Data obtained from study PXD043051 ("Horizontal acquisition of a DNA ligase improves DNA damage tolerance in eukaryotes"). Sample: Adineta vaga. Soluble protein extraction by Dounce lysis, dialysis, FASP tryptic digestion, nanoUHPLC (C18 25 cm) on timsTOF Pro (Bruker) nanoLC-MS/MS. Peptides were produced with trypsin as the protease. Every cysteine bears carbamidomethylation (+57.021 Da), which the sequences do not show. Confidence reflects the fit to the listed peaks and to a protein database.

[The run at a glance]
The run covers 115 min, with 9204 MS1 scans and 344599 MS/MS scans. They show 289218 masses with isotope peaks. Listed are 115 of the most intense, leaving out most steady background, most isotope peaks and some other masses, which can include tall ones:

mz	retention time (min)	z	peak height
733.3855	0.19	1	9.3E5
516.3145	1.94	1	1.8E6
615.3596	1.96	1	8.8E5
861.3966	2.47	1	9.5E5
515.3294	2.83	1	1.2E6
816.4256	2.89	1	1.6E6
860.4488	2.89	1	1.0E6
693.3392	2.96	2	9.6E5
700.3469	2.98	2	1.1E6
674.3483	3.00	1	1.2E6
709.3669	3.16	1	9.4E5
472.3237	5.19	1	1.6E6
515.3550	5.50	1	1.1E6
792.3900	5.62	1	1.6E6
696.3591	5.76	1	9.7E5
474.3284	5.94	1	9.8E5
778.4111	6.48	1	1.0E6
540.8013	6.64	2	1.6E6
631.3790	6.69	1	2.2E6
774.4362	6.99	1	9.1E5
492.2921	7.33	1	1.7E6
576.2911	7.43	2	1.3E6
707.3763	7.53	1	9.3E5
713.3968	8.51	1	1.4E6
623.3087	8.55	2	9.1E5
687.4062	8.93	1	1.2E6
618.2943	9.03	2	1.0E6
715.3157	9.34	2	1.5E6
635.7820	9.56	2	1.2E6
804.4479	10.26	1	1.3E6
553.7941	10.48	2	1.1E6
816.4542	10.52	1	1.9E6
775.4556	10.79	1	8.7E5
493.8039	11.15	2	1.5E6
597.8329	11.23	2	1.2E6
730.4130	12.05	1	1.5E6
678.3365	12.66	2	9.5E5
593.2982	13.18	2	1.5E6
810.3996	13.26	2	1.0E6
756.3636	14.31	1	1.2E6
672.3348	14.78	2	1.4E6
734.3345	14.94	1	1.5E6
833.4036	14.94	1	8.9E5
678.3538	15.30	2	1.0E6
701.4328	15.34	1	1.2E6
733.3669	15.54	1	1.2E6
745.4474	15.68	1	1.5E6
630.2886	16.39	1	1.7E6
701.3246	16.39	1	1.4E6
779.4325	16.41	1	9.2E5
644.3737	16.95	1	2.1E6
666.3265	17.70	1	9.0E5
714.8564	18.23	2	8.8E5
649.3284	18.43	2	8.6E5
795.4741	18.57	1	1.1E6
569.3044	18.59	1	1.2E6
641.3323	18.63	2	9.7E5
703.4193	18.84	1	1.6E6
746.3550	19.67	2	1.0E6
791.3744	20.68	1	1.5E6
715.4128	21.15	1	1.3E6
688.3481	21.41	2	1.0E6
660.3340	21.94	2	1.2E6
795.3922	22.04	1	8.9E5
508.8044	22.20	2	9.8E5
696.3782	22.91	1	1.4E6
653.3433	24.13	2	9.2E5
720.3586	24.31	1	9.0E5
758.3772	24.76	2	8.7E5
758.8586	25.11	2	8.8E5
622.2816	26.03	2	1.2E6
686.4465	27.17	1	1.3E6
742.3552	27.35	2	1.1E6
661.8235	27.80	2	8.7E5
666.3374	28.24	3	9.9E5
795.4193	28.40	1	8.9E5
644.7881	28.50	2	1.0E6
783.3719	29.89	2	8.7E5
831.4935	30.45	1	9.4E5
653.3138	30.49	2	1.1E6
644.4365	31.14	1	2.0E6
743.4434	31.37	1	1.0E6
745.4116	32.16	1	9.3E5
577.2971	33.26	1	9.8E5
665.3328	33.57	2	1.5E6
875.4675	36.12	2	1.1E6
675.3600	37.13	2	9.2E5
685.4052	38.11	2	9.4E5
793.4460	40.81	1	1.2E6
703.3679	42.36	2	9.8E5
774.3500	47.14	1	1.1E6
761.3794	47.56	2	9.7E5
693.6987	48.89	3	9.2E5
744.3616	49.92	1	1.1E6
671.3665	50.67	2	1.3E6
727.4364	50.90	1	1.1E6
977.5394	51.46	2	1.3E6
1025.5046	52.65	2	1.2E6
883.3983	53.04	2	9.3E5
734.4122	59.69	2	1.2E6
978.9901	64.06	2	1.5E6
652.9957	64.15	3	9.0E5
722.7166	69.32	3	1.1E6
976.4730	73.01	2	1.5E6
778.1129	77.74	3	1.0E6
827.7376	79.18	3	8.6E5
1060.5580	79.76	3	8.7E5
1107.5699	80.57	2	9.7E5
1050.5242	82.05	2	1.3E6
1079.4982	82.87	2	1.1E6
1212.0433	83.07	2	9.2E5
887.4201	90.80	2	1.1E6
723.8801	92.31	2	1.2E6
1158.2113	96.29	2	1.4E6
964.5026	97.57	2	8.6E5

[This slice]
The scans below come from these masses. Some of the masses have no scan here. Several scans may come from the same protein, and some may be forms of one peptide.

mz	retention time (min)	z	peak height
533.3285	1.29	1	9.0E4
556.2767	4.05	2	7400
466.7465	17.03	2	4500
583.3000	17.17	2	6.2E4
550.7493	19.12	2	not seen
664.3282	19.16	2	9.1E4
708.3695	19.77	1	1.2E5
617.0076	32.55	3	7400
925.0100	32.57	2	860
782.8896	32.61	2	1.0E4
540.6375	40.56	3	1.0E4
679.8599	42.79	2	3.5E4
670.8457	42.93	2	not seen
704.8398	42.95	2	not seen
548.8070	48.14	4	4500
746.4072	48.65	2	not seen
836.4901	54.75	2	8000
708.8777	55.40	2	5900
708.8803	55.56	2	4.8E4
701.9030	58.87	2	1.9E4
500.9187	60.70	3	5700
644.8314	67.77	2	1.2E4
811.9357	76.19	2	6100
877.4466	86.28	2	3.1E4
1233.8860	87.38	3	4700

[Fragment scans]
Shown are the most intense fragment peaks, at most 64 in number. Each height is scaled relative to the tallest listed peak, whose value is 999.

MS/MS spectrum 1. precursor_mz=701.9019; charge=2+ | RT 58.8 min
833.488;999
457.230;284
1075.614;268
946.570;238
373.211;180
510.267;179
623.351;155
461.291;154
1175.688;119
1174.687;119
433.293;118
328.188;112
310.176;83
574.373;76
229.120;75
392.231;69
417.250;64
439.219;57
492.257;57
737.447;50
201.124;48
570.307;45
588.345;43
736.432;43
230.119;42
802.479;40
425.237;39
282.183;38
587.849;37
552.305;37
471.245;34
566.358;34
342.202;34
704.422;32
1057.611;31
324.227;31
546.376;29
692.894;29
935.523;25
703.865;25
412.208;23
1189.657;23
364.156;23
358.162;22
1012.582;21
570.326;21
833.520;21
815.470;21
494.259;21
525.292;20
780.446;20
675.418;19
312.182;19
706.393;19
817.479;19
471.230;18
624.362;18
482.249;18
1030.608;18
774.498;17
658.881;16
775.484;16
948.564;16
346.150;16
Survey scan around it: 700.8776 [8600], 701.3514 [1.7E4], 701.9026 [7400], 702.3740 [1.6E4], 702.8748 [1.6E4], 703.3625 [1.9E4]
Candidates, best first:
#1 EVVELPLLHPEK: confident
Protein: 26S proteasome regulatory subunit 7 (EDS130_LOCUS1140, A0A813SAB4, Adineta ricciae)
Peak labels:
201.12	a2
229.12	b2
310.18	b3-H2O
324.23	internal LPL
328.19	b3
342.20	internal VEL
373.21	y3
417.25	y7 2+
439.22	b4-H2O
457.23	b4
461.29	internal PLLH
492.26	y4-H2O
510.27	y4
552.31	b5-H2O
570.31	b5
587.85	y10 2+
588.35	y10 2+ iso1
623.35	y5
692.89	parent-H2O 2+
736.43	y6
780.45	b7
815.47	y7-H2O
833.49	y7
946.57	y8
1012.58	b9-H2O
1030.61	b9
1057.61	y9-H2O
1075.61	y9
1174.69	y10
1175.69	y10 iso1

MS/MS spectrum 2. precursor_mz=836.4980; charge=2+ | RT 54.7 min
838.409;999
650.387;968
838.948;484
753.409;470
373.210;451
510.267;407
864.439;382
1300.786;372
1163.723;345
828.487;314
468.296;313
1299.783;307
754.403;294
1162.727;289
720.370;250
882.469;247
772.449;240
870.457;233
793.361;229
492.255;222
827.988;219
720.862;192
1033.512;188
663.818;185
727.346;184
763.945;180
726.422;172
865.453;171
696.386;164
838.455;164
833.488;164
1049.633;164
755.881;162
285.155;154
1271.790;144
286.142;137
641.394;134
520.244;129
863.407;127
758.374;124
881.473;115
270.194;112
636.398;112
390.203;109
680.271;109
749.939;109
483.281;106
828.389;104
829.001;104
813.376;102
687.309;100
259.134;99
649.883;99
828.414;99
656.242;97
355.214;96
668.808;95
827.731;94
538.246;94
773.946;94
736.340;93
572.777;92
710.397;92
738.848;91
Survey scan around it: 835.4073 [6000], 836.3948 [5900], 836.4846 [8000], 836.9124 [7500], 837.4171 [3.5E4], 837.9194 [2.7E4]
Against scan 1, this peptide measures about 269.19 Da heavier. Recurring here: that scan's y3, y4 and y7. Moved by the same mass: scan 1's b4 to 726.42 (b6 here), b7 to 1049.63 (b9 here), b9 to 1299.78 (b11 here).
Candidates, best first:
#1 LREVVELPLLHPEK: probable
Protein: 26S proteasome regulatory subunit 7 (EDS130_LOCUS1140, A0A813SAB4, Adineta ricciae)
Peak labels:
270.19	b2
373.21	y3
492.26	y4-H2O
510.27	y4
641.39	b11-H2O 2+
650.39	b11 2+
726.42	b6
827.99	parent-NH3 2+
828.49	parent-NH3 2+ iso1
833.49	y7
1049.63	b9
1162.73	b10
1163.72	b10 iso1
1271.79	a11
1299.78	b11
1300.79	b11 iso1

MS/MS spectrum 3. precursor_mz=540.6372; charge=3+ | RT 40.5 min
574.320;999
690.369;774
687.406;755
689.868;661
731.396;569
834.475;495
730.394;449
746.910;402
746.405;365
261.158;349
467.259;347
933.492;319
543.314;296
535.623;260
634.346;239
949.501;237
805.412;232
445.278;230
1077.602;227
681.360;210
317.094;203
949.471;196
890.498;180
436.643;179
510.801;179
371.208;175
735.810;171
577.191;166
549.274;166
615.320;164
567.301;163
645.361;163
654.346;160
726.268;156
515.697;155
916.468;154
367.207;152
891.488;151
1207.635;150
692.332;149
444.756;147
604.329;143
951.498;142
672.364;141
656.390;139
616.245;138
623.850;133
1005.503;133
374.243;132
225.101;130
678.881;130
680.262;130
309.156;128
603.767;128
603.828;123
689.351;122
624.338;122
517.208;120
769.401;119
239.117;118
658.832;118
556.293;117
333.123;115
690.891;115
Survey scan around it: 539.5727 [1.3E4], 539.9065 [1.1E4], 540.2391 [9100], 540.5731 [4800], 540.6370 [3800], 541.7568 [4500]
Candidates, best first:
#1 KIATEKDFIEAINK: confident
Protein: 26S proteasome regulatory subunit 7 (EDS130_LOCUS1140, A0A813SAB4, Adineta ricciae)
Peak labels:
261.16	y2
374.24	y3
445.28	y4
467.26	b8 2+
543.31	b5
574.32	y5
603.83	y10 2+
604.33	y10 2+ iso1
615.32	b11-NH3 2+
623.85	b11 2+
654.35	y11 2+
681.36	y12-NH3 2+
687.41	y6
689.87	y12 2+
690.37	y12 2+ iso1
746.41	y13 2+
746.91	y13 2+ iso1
769.40	b7-NH3
834.48	y7
916.47	b8-NH3
933.49	b8
949.50	y8
1077.60	y9

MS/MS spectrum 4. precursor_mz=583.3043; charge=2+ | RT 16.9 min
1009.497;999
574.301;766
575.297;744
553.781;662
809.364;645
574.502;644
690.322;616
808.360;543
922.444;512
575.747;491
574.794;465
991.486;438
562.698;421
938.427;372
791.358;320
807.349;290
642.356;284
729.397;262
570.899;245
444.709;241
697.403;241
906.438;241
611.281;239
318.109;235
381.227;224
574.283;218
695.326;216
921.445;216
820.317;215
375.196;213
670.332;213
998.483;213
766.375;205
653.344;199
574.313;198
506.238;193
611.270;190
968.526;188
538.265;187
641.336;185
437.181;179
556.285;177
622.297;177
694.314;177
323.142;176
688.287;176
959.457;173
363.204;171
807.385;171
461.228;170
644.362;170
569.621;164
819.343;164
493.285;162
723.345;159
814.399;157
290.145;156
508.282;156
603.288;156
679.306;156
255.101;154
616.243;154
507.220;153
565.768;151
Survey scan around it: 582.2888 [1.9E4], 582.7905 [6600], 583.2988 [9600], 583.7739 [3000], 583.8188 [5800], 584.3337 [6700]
Candidates, best first:
#1 RPTSLSSFDR: likely
Protein: Transcription factor IIIC putative zinc-finger domain-containing protein (EDS130_LOCUS26344, A0A814XS67, Adineta ricciae), if the peptide is right
Peak labels:
290.15	y2
506.24	y4-H2O
507.22	y4-NH3
574.30	parent-H2O 2+
574.79	parent-NH3 2+
611.28	y5
642.36	b6
729.40	b7
991.49	b9
1009.50	y9

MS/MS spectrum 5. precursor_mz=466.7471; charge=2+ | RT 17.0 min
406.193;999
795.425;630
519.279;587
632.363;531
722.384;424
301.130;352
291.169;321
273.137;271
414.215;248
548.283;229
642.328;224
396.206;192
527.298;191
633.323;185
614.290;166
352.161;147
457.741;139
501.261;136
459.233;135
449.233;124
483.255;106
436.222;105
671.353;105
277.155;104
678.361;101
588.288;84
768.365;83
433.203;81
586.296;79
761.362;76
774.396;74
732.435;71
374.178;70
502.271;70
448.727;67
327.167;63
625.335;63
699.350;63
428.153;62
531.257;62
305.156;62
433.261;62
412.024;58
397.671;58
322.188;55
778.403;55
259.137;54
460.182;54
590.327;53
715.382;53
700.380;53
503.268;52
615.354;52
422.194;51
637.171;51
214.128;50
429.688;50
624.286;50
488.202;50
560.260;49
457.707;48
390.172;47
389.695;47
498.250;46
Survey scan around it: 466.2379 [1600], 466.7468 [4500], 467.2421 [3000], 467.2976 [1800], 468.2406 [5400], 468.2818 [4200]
Candidates, best first:
#1 IWNIDSGK: possible
Protein: F-box domain-containing protein (EDS130_LOCUS3548, A0A813QZS4, Adineta ricciae), if the peptide is right
Peak labels:
291.17	y3
396.21	b3-H2O
406.19	y4
414.22	b3
457.74	parent-H2O 2+
501.26	y5-H2O
519.28	y5
527.30	b4
633.32	y6
642.33	b5
768.37	b7-H2O

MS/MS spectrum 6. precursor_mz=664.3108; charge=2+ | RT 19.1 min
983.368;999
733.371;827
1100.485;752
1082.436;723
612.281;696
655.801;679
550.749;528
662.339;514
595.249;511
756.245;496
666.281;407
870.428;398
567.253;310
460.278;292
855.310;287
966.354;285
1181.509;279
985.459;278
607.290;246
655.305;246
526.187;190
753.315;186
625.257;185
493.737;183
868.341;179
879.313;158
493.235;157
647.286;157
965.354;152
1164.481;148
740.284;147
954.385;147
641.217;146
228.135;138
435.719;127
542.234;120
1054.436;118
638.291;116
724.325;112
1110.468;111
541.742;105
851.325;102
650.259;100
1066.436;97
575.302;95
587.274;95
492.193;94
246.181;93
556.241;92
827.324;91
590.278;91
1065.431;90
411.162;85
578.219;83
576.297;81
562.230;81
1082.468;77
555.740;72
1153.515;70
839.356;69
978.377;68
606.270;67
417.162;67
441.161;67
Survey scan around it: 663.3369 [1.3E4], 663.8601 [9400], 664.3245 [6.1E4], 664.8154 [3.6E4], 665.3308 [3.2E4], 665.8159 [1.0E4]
Candidates, best first:
#1 NIDDHASDDVVK: confident
Protein: Ras-related protein Rab-13 (IZO911_LOCUS17767, A0A813YG81, Adineta steineri)
Peak labels:
228.14	b2
246.18	y2
411.16	internal DHAS
417.16	internal SDDV
435.72	y8 2+
441.16	b4-NH3
460.28	y4
492.19	b9 2+
493.24	y9 2+
493.74	y9 2+ iso1
541.74	y10-H2O 2+
542.23	y10-NH3 2+
550.75	y10 2+
567.25	a5
575.30	y5
578.22	b5-NH3
595.25	b5
607.29	y11 2+
638.29	a6
655.31	parent-H2O 2+
655.80	parent-NH3 2+
662.34	y6
666.28	b6
733.37	y7
753.32	b7
851.33	b8-NH3
868.34	b8
870.43	y8
965.35	b9-H2O
966.35	b9-NH3
983.37	b9
985.46	y9
1054.44	a10
1082.44	b10
1082.47	y10-H2O
1100.49	y10
1153.52	a11
1164.48	b11-NH3
1181.51	b11

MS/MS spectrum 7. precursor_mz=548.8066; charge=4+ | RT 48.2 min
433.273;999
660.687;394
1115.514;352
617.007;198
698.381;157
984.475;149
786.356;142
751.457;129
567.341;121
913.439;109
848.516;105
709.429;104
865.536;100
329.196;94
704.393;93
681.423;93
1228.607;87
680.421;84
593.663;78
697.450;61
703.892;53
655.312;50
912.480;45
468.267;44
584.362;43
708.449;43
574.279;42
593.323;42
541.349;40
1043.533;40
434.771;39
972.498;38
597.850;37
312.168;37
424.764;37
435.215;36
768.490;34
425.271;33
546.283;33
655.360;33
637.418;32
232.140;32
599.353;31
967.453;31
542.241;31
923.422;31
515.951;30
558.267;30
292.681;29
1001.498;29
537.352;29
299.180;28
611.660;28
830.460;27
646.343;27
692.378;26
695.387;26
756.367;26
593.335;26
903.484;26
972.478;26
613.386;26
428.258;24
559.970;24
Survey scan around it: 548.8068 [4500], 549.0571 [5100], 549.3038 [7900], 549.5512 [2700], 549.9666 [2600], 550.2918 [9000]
Candidates, best first:
#1 VLMATNRPDTLDPALVRPGR: confident
Protein: 26S proteasome regulatory subunit 7 (EDS130_LOCUS1140, A0A813SAB4, Adineta ricciae)
Peak labels:
232.14	y2
292.68	y5 2+
312.17	y3-NH3
329.20	y3
424.76	y8-NH3 2+
433.27	y8 2+
468.27	y4-NH3
537.35	internal PALVR
567.34	y5-NH3
584.36	y5
593.32	y16 3+
593.66	y16 3+ iso1
597.85	y11 2+
617.01	y17 3+
655.36	y12 2+
660.69	y18 3+
680.42	y6-NH3
695.39	y13-NH3 2+
697.45	y6
698.38	y19 3+
703.89	y13 2+
751.46	y7-NH3
768.49	y7
830.46	y15-NH3 2+
848.52	y8-NH3
865.54	y8

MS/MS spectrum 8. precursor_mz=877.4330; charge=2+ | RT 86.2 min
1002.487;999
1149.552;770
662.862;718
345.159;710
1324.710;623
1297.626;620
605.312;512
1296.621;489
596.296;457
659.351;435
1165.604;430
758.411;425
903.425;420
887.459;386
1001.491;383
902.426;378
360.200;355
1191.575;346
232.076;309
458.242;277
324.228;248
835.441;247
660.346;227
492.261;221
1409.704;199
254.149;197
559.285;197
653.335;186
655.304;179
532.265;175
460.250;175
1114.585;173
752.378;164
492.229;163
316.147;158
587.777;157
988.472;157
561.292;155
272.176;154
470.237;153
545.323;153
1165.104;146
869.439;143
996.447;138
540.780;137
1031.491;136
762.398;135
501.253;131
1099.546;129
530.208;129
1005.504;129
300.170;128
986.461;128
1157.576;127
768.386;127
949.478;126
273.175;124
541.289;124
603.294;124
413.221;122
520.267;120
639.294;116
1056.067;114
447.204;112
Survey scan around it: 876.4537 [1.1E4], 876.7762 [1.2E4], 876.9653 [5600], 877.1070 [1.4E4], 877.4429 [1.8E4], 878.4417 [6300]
Candidates, best first:
#1 ACIIFFDEVDAIGGAR: confident
Protein: 26S proteasome regulatory subunit 7 (EDS130_LOCUS1140, A0A813SAB4, Adineta ricciae)
Peak labels:
232.08	b2
345.16	b3
360.20	y4
458.24	b4
605.31	b5
659.35	y7
752.38	b6
758.41	y8
869.44	y9-H2O
887.46	y9
996.45	b8
1002.49	y10
1149.55	y11
1296.62	y12
1297.63	y12 iso1
1409.70	y13

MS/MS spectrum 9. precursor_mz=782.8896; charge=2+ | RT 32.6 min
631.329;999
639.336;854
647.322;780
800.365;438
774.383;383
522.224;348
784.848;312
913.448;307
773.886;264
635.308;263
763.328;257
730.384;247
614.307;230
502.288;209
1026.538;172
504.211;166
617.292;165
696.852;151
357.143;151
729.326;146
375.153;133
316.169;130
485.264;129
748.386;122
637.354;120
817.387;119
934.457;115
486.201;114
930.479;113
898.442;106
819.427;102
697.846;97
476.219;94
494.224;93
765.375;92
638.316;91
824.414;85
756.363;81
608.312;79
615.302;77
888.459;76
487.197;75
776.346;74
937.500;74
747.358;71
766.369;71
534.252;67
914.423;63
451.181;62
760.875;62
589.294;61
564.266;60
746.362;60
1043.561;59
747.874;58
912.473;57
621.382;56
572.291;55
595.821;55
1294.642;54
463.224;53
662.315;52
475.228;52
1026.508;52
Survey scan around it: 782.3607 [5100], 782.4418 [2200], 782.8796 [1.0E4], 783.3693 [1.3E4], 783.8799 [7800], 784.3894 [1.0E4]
Candidates, best first:
#1 ATDSFIIADEGNRR: confident
Protein: SMP-30/Gluconolactonase/LRE-like region domain-containing protein (XAT740_LOCUS32256, A0A815IHU9, Adineta ricciae)
Peak labels:
357.14	b4-H2O
375.15	b4
451.18	internal TDSF
463.22	internal DSFI
485.26	y4-NH3
494.22	a5
502.29	y4
504.21	b5-H2O
522.22	b5
595.82	y10 2+
614.31	y5-NH3
617.29	b6-H2O
631.33	y5
635.31	b6
639.34	y11 2+
696.85	y12 2+
729.33	y6-NH3
730.38	b7-H2O
746.36	y6
748.39	b7
773.89	parent-H2O 2+
774.38	parent-NH3 2+
800.37	y7-NH3
817.39	y7
819.43	b8
912.47	y8-H2O
913.45	y8-NH3
930.48	y8
934.46	b9
1026.54	y9-NH3
1043.56	y9

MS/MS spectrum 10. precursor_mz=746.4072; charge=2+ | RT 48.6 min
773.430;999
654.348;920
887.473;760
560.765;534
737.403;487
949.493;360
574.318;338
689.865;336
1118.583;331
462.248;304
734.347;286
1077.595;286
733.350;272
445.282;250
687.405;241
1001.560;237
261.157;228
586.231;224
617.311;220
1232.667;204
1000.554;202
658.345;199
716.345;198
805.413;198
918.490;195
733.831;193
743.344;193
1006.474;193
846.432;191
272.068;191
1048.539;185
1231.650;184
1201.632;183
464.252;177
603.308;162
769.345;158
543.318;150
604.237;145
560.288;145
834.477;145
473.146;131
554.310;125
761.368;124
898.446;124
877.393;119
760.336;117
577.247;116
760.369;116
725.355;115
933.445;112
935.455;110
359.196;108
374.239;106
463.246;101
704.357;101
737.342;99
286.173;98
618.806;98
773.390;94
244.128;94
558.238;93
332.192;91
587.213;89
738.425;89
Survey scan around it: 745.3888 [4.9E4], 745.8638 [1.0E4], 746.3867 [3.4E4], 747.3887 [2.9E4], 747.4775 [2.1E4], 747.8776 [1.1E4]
Against scan 3, this peptide measures about 128.09 Da lighter. Recurring here: that scan's y4, y5, y6, y7, y8, y9, y11 2+ and y12 2+. Shifted by that mass: that scan's b8 to 805.41 (b7 here).
Candidates, best first:
#1 IATEKDFIEAINK: confident
Protein: 26S proteasome regulatory subunit 7 (EDS130_LOCUS1140, A0A813SAB4, Adineta ricciae)
Peak labels:
244.13	y2-NH3
261.16	y2
286.17	b3
374.24	y3
445.28	y4
543.32	b5
574.32	y5
654.35	y11 2+
658.35	b6
687.41	y6
689.87	y12 2+
737.40	parent-H2O 2+
805.41	b7
834.48	y7
918.49	b8
949.49	y8
1077.60	y9
1118.58	b10
1231.65	b11
Apparently also in the isolation window: SISTVCIPNYPDK (2+), giving y3 359.20, y6 733.35, y7 846.43, y8 1006.47

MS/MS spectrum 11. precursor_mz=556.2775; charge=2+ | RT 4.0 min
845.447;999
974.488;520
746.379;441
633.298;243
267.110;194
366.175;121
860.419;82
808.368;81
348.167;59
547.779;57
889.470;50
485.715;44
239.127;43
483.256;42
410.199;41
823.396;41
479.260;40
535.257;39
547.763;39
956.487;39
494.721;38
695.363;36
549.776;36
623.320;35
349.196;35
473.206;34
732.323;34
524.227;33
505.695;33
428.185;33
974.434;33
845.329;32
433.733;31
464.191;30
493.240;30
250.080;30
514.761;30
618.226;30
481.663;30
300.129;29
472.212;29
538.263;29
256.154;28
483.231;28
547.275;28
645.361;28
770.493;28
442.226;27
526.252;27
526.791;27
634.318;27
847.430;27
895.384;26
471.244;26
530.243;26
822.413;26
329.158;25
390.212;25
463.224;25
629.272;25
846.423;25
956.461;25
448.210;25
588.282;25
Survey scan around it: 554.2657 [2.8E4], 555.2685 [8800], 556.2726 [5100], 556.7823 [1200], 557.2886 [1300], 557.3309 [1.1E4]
Candidates, best first:
#1 HEVLNETNR: confident
Protein: Serine aminopeptidase S33 domain-containing protein (EDS130_LOCUS34016, A0A815B0J0, Adineta ricciae)
Peak labels:
267.11	b2
348.17	b3-H2O
366.18	b3
390.21	y3
479.26	b4
547.28	parent-H2O 2+
547.76	parent-NH3 2+
633.30	y5
746.38	y6
823.40	b7
845.45	y7
956.49	y8-H2O
974.49	y8

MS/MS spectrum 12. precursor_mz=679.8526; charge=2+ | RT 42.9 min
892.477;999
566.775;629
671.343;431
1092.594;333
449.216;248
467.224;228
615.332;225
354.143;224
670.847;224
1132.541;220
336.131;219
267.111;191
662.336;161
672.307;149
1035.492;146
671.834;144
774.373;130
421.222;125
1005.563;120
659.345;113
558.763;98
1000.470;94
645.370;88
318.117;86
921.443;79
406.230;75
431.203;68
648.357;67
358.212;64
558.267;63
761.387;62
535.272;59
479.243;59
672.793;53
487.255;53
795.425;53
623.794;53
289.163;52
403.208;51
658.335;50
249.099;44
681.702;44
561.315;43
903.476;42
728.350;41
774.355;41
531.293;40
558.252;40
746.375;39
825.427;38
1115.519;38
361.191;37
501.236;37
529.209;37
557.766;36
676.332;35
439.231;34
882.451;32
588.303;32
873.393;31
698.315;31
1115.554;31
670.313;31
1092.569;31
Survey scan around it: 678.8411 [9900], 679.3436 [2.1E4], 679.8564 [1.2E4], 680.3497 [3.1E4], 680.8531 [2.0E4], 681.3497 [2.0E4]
Candidates, best first:
#1 EHSIPFLETSAK: confident
Protein: Ras-related protein Rab-13 (IZO911_LOCUS17767, A0A813YG81, Adineta steineri)
Peak labels:
249.10	b2-H2O
267.11	b2
336.13	b3-H2O
354.14	b3
358.21	internal IPF
406.23	y4
439.23	a4
449.22	b4-H2O
467.22	b4
487.26	internal PFLE
535.27	y5
588.30	internal PFLET
615.33	y11 2+
648.36	y6
670.85	parent-H2O 2+
671.34	parent-NH3 2+
795.43	y7
892.48	y8
1005.56	y9
1092.59	y10

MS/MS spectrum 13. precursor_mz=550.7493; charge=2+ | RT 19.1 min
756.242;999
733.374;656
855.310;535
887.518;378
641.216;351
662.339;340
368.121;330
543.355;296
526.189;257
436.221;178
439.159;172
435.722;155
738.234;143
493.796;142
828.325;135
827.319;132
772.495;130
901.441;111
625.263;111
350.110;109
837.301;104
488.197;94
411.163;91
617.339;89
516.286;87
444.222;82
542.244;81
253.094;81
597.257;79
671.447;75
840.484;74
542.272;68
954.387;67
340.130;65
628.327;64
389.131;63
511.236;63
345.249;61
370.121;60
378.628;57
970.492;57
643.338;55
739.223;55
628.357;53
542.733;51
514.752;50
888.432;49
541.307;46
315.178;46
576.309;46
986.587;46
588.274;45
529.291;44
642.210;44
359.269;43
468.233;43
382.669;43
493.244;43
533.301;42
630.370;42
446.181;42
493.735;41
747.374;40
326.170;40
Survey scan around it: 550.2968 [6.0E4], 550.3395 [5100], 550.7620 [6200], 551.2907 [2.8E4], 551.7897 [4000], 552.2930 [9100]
Against scan 6, the neutral mass is about 227.12 Da lighter. Shared peaks include that scan's y6, y7 and y8 2+. Shifted by that mass: that scan's b5 to 368.12 (b3 here), b6 to 439.16 (b4 here), b7 to 526.19 (b5 here), b8 to 641.22 (b6 here), b9 to 756.24 (b7 here).
Candidates, best first:
#1 DDHASDDVVK: confident
Protein: Ras-related protein Rab-13 (IZO911_LOCUS17767, A0A813YG81, Adineta steineri)
Peak labels:
253.09	internal DH
340.13	a3
345.25	y3
350.11	b3-H2O
368.12	b3
378.63	b7 2+
389.13	internal ASDD
411.16	a4
435.72	y8 2+
439.16	b4
526.19	b5
641.22	b6
662.34	y6
733.37	y7
738.23	b7-H2O
756.24	b7
827.32	a8
828.33	a8 iso1
837.30	b8-H2O
855.31	b8
954.39	b9

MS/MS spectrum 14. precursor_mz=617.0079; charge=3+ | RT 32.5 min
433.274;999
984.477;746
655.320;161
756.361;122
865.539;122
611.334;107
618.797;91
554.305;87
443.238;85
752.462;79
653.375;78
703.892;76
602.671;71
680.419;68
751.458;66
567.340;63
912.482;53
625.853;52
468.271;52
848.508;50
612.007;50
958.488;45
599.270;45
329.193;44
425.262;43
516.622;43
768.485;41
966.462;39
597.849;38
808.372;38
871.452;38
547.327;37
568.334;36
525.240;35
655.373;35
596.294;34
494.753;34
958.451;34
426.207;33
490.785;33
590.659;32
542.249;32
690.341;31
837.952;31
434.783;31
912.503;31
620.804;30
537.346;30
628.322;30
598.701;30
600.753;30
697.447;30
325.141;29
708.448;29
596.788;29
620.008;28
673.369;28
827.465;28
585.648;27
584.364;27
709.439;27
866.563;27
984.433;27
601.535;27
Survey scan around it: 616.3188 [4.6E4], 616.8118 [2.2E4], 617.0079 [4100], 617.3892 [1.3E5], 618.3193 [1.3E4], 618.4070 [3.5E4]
Relative to scan 7, the neutral mass is about 343.20 Da lighter. Recurring here: that scan's y5, y6, y7, y8, y8 2+, y11 2+, y12 2+ and y13 2+.
Candidates, best first:
#1 ATNRPDTLDPALVRPGR: confident
Protein: 26S proteasome regulatory subunit 7 (EDS130_LOCUS1140, A0A813SAB4, Adineta ricciae)
Peak labels:
329.19	y3
426.21	b4-NH3
433.27	y8 2+
443.24	b4
468.27	y4-NH3
490.79	y9 2+
542.25	internal PDTLD
547.33	y10 2+
567.34	y5-NH3
584.36	y5
597.85	y11 2+
611.33	parent-NH3 3+
655.32	b6
655.37	y12 2+
680.42	y6-NH3
697.45	y6
703.89	y13 2+
751.46	y7-NH3
756.36	b7
768.49	y7
837.95	b16 2+
848.51	y8-NH3
865.54	y8
966.46	b9-H2O
984.48	b9

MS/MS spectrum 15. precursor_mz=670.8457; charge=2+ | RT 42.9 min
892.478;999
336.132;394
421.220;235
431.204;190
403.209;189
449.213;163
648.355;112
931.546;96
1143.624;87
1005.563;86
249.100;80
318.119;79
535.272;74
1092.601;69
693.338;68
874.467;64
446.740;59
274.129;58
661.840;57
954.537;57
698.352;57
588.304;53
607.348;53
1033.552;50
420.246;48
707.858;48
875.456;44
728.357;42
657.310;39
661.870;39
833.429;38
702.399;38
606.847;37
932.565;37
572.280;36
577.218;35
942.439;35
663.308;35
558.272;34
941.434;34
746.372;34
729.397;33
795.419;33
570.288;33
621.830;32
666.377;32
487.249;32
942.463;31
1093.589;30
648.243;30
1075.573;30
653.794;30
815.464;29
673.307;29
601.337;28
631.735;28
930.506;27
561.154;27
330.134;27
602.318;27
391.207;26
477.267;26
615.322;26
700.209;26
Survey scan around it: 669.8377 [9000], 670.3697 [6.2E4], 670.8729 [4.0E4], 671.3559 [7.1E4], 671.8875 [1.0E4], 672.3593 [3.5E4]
Against scan 12, this peptide measures about 18.01 Da lighter. Shared peaks include that scan's y5, y6, y7, y8, y9, y10 and y11 2+. Moved by the same mass: that scan's b2 to 249.10, b3 to 336.13, b4 to 449.21.
Candidates, best first:
#1 [-18.0106]-EHSIPFLETSAK: probable
Protein: Ras-related protein Rab-13 (IZO911_LOCUS17767, A0A813YG81, Adineta steineri)
Peak labels:
249.10	b2
318.12	b3-H2O
336.13	b3
421.22	a4
431.20	b4-H2O
446.74	y8 2+
449.21	b4
535.27	y5
588.30	internal PFLET
615.32	y11 2+
648.36	y6
661.84	parent-H2O 2+
693.34	b6
795.42	y7
874.47	y8-H2O
875.46	y8-NH3
892.48	y8
1005.56	y9
1075.57	y10-NH3
1092.60	y10

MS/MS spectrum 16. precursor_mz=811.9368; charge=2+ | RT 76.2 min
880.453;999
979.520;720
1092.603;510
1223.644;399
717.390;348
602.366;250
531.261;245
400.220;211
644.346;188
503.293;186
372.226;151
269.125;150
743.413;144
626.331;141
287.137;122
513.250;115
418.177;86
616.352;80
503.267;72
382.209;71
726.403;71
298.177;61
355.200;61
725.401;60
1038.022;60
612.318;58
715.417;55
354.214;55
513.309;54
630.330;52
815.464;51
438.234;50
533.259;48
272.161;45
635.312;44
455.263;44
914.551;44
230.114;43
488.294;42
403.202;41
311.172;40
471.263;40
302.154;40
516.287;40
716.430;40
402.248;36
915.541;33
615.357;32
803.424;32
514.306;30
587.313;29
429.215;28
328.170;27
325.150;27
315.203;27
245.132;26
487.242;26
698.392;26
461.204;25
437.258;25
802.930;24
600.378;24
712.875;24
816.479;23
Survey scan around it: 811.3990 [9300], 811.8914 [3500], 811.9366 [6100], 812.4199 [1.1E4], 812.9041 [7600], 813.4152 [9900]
Candidates, best first:
#1 GATGIMLVYDVTQVR: confident
Protein: Ras-related protein Rab-13 (IZO911_LOCUS17767, A0A813YG81, Adineta steineri)
Peak labels:
230.11	b3
245.13	internal IM
269.13	b4-H2O
272.16	internal TGI
287.14	b4
302.15	internal GIM
372.23	a5
382.21	b5-H2O
400.22	b5
402.25	y3
403.20	internal TGIM
503.27	a6
503.29	y4
513.25	b6-H2O
531.26	b6
602.37	y5
612.32	y10 2+
616.35	a7
626.33	b7-H2O
644.35	b7
715.42	a8
717.39	y6
725.40	b8-H2O
743.41	b8
802.93	parent-H2O 2+
803.42	parent-NH3 2+
880.45	y7
979.52	y8
1092.60	y9
1223.64	y10

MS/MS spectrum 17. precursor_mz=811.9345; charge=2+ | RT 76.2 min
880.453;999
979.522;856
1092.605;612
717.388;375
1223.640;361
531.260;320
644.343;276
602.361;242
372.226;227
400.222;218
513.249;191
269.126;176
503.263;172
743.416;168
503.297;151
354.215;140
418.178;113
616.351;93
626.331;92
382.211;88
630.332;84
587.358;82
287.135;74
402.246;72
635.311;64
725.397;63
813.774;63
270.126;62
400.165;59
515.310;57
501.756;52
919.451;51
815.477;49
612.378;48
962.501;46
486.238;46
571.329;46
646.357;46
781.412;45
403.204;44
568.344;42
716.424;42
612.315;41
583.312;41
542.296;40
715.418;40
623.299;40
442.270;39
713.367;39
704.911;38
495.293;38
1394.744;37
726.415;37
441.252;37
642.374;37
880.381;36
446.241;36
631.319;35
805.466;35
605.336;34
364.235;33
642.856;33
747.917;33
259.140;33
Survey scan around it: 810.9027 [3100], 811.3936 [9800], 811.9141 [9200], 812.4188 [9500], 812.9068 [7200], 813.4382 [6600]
The same precursor as scan 16 and at about the same time. Shared peaks include scan 16's y3, y4, y5, y6, y7, y8, y9 and y10.
Candidates, best first:
#1 GATGIMLVYDVTQVR: confident
Protein: Ras-related protein Rab-13 (IZO911_LOCUS17767, A0A813YG81, Adineta steineri)
Peak labels:
259.14	a4
269.13	b4-H2O
287.14	b4
372.23	a5
382.21	b5-H2O
400.22	b5
402.25	y3
403.20	internal TGIM
503.26	a6
503.30	y4
513.25	b6-H2O
531.26	b6
602.36	y5
616.35	a7
626.33	b7-H2O
644.34	b7
715.42	a8
717.39	y6
725.40	b8-H2O
743.42	b8
880.45	y7
962.50	y8-NH3
979.52	y8
1092.61	y9
1223.64	y10

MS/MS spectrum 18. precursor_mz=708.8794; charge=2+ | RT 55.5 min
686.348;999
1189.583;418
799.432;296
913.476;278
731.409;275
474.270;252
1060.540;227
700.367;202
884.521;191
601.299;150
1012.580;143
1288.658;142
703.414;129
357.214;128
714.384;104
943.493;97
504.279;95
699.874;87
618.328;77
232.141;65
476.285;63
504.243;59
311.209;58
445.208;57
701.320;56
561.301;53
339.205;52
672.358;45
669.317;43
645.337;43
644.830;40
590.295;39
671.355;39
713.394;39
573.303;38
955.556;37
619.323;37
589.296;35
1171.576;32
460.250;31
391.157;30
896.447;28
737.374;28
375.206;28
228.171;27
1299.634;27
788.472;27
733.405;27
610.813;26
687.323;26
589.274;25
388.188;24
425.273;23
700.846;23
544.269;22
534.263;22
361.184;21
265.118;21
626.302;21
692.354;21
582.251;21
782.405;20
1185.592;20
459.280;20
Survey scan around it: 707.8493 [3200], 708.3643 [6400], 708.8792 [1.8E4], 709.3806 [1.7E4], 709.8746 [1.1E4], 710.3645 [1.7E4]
Candidates, best first:
#1 KVEFNLPDLEGR: confident
Protein: 26S proteasome regulatory subunit 7 (EDS130_LOCUS1140, A0A813SAB4, Adineta ricciae)
Peak labels:
228.17	b2
232.14	y2
339.21	b3-H2O
357.21	b3
361.18	y3
375.21	internal FNL
474.27	y4
476.29	a4
504.24	internal EFNL
504.28	b4
589.30	y5
601.30	b5-NH3
618.33	b5
644.83	y11 2+
645.34	y11 2+ iso1
669.32	y6-NH3
686.35	y6
699.87	parent-H2O 2+
700.37	parent-NH3 2+
703.41	a6
713.39	b6-H2O
714.38	b6-NH3
731.41	b6
782.41	y7-NH3
799.43	y7
896.45	y8-NH3
913.48	y8
943.49	b8
1060.54	y9
1171.58	y10-H2O
1189.58	y10
1288.66	y11

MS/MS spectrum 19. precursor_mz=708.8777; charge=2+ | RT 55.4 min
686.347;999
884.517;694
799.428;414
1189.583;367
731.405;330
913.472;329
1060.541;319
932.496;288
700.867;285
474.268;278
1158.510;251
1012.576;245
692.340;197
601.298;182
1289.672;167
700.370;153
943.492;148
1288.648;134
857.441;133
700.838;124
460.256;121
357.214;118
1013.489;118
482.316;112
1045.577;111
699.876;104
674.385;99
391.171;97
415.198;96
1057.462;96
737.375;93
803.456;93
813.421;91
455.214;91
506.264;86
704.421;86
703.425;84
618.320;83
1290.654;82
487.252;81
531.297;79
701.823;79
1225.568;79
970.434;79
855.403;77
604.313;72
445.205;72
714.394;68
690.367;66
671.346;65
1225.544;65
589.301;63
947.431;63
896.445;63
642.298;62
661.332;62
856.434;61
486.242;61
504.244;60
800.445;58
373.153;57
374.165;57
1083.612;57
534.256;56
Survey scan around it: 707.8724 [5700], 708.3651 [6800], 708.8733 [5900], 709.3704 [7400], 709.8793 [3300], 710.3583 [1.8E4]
The same precursor as scan 18 and at about the same time. Shared peaks include that scan's y4, y5, y6, y7, y8, y9, y10 and y11.
Candidates, best first:
#1 KVEFNLPDLEGR: confident
Protein: 26S proteasome regulatory subunit 7 (EDS130_LOCUS1140, A0A813SAB4, Adineta ricciae)
Peak labels:
357.21	b3
455.21	internal PDLE
474.27	y4
487.25	b4-NH3
504.24	internal EFNL
589.30	y5
601.30	b5-NH3
618.32	b5
686.35	y6
699.88	parent-H2O 2+
700.37	parent-NH3 2+
714.39	b6-NH3
731.41	b6
799.43	y7
896.45	y8-NH3
913.47	y8
943.49	b8
1060.54	y9
1189.58	y10
1288.65	y11

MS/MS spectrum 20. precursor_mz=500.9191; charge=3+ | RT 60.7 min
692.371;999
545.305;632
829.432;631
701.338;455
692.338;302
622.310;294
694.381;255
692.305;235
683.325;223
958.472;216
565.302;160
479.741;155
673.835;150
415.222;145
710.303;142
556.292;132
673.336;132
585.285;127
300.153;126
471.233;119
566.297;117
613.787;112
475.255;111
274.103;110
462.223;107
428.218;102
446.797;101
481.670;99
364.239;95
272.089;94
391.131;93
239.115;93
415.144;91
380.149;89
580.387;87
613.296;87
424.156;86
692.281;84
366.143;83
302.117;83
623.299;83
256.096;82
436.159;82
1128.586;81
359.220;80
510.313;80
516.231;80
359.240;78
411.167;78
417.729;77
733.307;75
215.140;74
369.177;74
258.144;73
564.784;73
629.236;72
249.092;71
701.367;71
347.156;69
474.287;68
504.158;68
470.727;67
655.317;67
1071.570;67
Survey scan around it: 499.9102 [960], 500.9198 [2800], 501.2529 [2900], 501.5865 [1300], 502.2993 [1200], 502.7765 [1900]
Candidates, best first: not identified

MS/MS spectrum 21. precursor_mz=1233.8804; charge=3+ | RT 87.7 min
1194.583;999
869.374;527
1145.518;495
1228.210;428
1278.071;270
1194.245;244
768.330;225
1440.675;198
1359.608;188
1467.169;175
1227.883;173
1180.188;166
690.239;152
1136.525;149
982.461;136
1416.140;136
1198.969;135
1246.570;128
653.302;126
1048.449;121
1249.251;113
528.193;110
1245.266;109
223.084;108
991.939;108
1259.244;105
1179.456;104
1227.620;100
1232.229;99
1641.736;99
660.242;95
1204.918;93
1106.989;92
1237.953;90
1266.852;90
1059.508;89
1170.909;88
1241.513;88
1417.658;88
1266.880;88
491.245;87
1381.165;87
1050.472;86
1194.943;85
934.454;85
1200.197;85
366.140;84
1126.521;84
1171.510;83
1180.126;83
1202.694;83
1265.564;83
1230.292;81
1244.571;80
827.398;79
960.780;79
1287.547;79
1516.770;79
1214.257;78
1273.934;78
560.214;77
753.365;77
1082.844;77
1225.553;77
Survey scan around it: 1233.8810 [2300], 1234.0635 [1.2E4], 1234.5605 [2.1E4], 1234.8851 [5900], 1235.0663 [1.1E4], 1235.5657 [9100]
Candidates, best first:
#1 WGTSLAHLNFPSYMYVDDDENVYITDYSNNR: probable
Protein: SMP-30/Gluconolactonase/LRE-like region domain-containing protein (XAT740_LOCUS32256, A0A815IHU9, Adineta ricciae)
Peak labels:
653.30	y5
753.37	b7
768.33	y6
869.37	y7
934.45	b16 2+
982.46	y8
991.94	b17 2+
1106.99	b19 2+
1145.52	y9
1171.51	b20 2+
1227.88	parent-H2O 3+
1228.21	parent-NH3 3+
1244.57	y10
1278.07	b22 2+
1359.61	b23 2+
1416.14	b24 2+

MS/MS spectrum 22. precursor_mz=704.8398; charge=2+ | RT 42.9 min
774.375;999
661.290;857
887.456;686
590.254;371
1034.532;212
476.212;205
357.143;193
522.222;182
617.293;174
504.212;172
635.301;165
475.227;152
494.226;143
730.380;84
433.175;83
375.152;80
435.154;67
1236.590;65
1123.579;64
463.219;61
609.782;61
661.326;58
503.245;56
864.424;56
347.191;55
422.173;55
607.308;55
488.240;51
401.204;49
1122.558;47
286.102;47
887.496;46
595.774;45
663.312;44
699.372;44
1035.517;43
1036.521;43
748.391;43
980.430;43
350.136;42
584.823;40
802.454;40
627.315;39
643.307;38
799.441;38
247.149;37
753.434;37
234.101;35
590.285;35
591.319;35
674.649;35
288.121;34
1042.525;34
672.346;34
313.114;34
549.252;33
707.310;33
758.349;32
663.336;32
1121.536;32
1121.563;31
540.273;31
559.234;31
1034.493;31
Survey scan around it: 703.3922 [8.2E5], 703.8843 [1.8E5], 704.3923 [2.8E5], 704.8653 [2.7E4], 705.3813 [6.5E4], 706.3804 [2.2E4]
Relative to scan 9, the neutral mass is about 156.10 Da lighter. Shared peaks include that scan's b4, b5, b6 and b7. Shifted by that mass: that scan's y5 to 475.23 (y4 here), y6 to 590.25 (y5 here), y7 to 661.29 (y6 here), y8 to 774.38 (y7 here), y9 to 887.46 (y8 here).
Candidates, best first:
#1 ATDSFIIADEGNR: confident
Protein: SMP-30/Gluconolactonase/LRE-like region domain-containing protein (XAT740_LOCUS32256, A0A815IHU9, Adineta ricciae)
Peak labels:
288.12	b3
350.14	internal DSF
357.14	b4-H2O
375.15	b4
463.22	internal DSFI
475.23	y4
494.23	a5
504.21	b5-H2O
522.22	b5
590.25	y5
607.31	a6
617.29	b6-H2O
635.30	b6
661.29	y6
730.38	b7-H2O
748.39	b7
774.38	y7
887.46	y8
1034.53	y9
1121.56	y10
1236.59	y11

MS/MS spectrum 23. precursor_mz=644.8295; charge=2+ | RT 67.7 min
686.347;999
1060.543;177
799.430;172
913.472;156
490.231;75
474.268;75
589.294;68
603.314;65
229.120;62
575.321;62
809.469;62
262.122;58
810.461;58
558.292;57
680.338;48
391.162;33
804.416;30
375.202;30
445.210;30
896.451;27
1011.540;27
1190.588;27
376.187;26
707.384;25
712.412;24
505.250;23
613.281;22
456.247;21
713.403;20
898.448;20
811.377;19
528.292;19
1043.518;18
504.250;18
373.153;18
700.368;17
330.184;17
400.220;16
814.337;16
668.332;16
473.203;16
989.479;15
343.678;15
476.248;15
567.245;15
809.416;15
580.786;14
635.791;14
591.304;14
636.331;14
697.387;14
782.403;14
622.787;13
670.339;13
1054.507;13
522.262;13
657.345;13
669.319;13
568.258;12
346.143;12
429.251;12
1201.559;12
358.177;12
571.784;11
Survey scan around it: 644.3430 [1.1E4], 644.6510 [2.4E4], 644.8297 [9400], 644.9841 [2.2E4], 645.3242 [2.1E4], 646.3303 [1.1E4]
Relative to scan 19, the neutral mass is about 128.10 Da lighter. Shared peaks include that scan's y4, y5, y6, y7, y8 and y9. Moved by the same mass: that scan's b3 to 229.12 (b2 here), b5 to 490.23 (b4 here), b6 to 603.31 (b5 here).
Candidates, best first:
#1 VEFNLPDLEGR: confident
Protein: 26S proteasome regulatory subunit 7 (EDS130_LOCUS1140, A0A813SAB4, Adineta ricciae)
Peak labels:
229.12	b2
343.68	y6 2+
358.18	b3-H2O
373.15	internal EFN-H2O
375.20	internal FNL
376.19	b3
391.16	internal EFN
400.22	y7 2+
473.20	b4-NH3
474.27	y4
490.23	b4
504.25	internal EFNL
522.26	y9-NH3 2+
575.32	a5
589.29	y5
603.31	b5
668.33	y6-H2O
669.32	y6-NH3
686.35	y6
700.37	b6
782.40	y7-NH3
799.43	y7
896.45	y8-NH3
913.47	y8
1043.52	y9-NH3
1060.54	y9

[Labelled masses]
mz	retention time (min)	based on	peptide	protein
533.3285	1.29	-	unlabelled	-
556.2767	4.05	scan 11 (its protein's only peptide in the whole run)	HEVLNETNR	Serine aminopeptidase S33 domain-containing protein (A0A815B0J0) (rests on one peptide)
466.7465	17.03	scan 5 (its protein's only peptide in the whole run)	IWNIDSGK (only a guess)	F-box domain-containing protein (A0A813QZS4), if the peptide is right (rests on one peptide)
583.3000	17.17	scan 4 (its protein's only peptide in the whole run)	RPTSLSSFDR (uncertain)	Transcription factor IIIC putative zinc-finger domain-containing protein (A0A814XS67), if the peptide is right (rests on one peptide)
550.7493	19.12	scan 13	DDHASDDVVK	Ras-related protein Rab-13 (A0A813YG81)
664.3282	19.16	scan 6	NIDDHASDDVVK	Ras-related protein Rab-13 (A0A813YG81)
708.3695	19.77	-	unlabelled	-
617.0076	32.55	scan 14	ATNRPDTLDPALVRPGR	26S proteasome regulatory subunit 7 (A0A813SAB4)
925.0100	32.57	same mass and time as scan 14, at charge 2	ATNRPDTLDPALVRPGR	26S proteasome regulatory subunit 7 (A0A813SAB4)
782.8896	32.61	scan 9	ATDSFIIADEGNRR	SMP-30/Gluconolactonase/LRE-like region domain-containing protein (A0A815IHU9)
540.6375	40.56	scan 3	KIATEKDFIEAINK	26S proteasome regulatory subunit 7 (A0A813SAB4)
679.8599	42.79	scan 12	EHSIPFLETSAK	Ras-related protein Rab-13 (A0A813YG81)
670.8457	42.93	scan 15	[-18.0106]-EHSIPFLETSAK	Ras-related protein Rab-13 (A0A813YG81)
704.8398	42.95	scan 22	ATDSFIIADEGNR	SMP-30/Gluconolactonase/LRE-like region domain-containing protein (A0A815IHU9)
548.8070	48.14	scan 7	VLMATNRPDTLDPALVRPGR	26S proteasome regulatory subunit 7 (A0A813SAB4)
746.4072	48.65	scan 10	IATEKDFIEAINK	26S proteasome regulatory subunit 7 (A0A813SAB4)
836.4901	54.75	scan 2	LREVVELPLLHPEK	26S proteasome regulatory subunit 7 (A0A813SAB4)
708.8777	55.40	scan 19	KVEFNLPDLEGR	26S proteasome regulatory subunit 7 (A0A813SAB4)
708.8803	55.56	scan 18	KVEFNLPDLEGR	26S proteasome regulatory subunit 7 (A0A813SAB4)
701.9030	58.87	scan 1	EVVELPLLHPEK	26S proteasome regulatory subunit 7 (A0A813SAB4)
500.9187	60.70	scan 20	unlabelled	-
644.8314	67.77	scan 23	VEFNLPDLEGR	26S proteasome regulatory subunit 7 (A0A813SAB4)
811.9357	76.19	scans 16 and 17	GATGIMLVYDVTQVR	Ras-related protein Rab-13 (A0A813YG81)
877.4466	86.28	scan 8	ACIIFFDEVDAIGGAR	26S proteasome regulatory subunit 7 (A0A813SAB4)
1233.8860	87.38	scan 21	WGTSLAHLNFPSYMYVDDDENVYITDYSNNR	SMP-30/Gluconolactonase/LRE-like region domain-containing protein (A0A815IHU9)

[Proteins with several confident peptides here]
- Scans 1, 2, 3, 7, 8, 10, 14, 18, 19 and 23: 9 peptides of 26S proteasome regulatory subunit 7 (EDS130_LOCUS1140, A0A813SAB4, Adineta ricciae). These scans cover residues 189-202, 271-286, 319-338, 342-353 and 404-417 of its 435 residues.
- Scans 6, 12, 13, 15, 16 and 17: 4 peptides of Ras-related protein Rab-13 (IZO911_LOCUS17767, A0A813YG81, Adineta steineri). These scans cover residues 142-156, 167-178 and 204-215 of its 266 residues.
- Scans 9, 21 and 22: 3 peptides of SMP-30/Gluconolactonase/LRE-like region domain-containing protein (XAT740_LOCUS32256, A0A815IHU9, Adineta ricciae). These scans cover residues 37-67 and 105-118 of its 320 residues.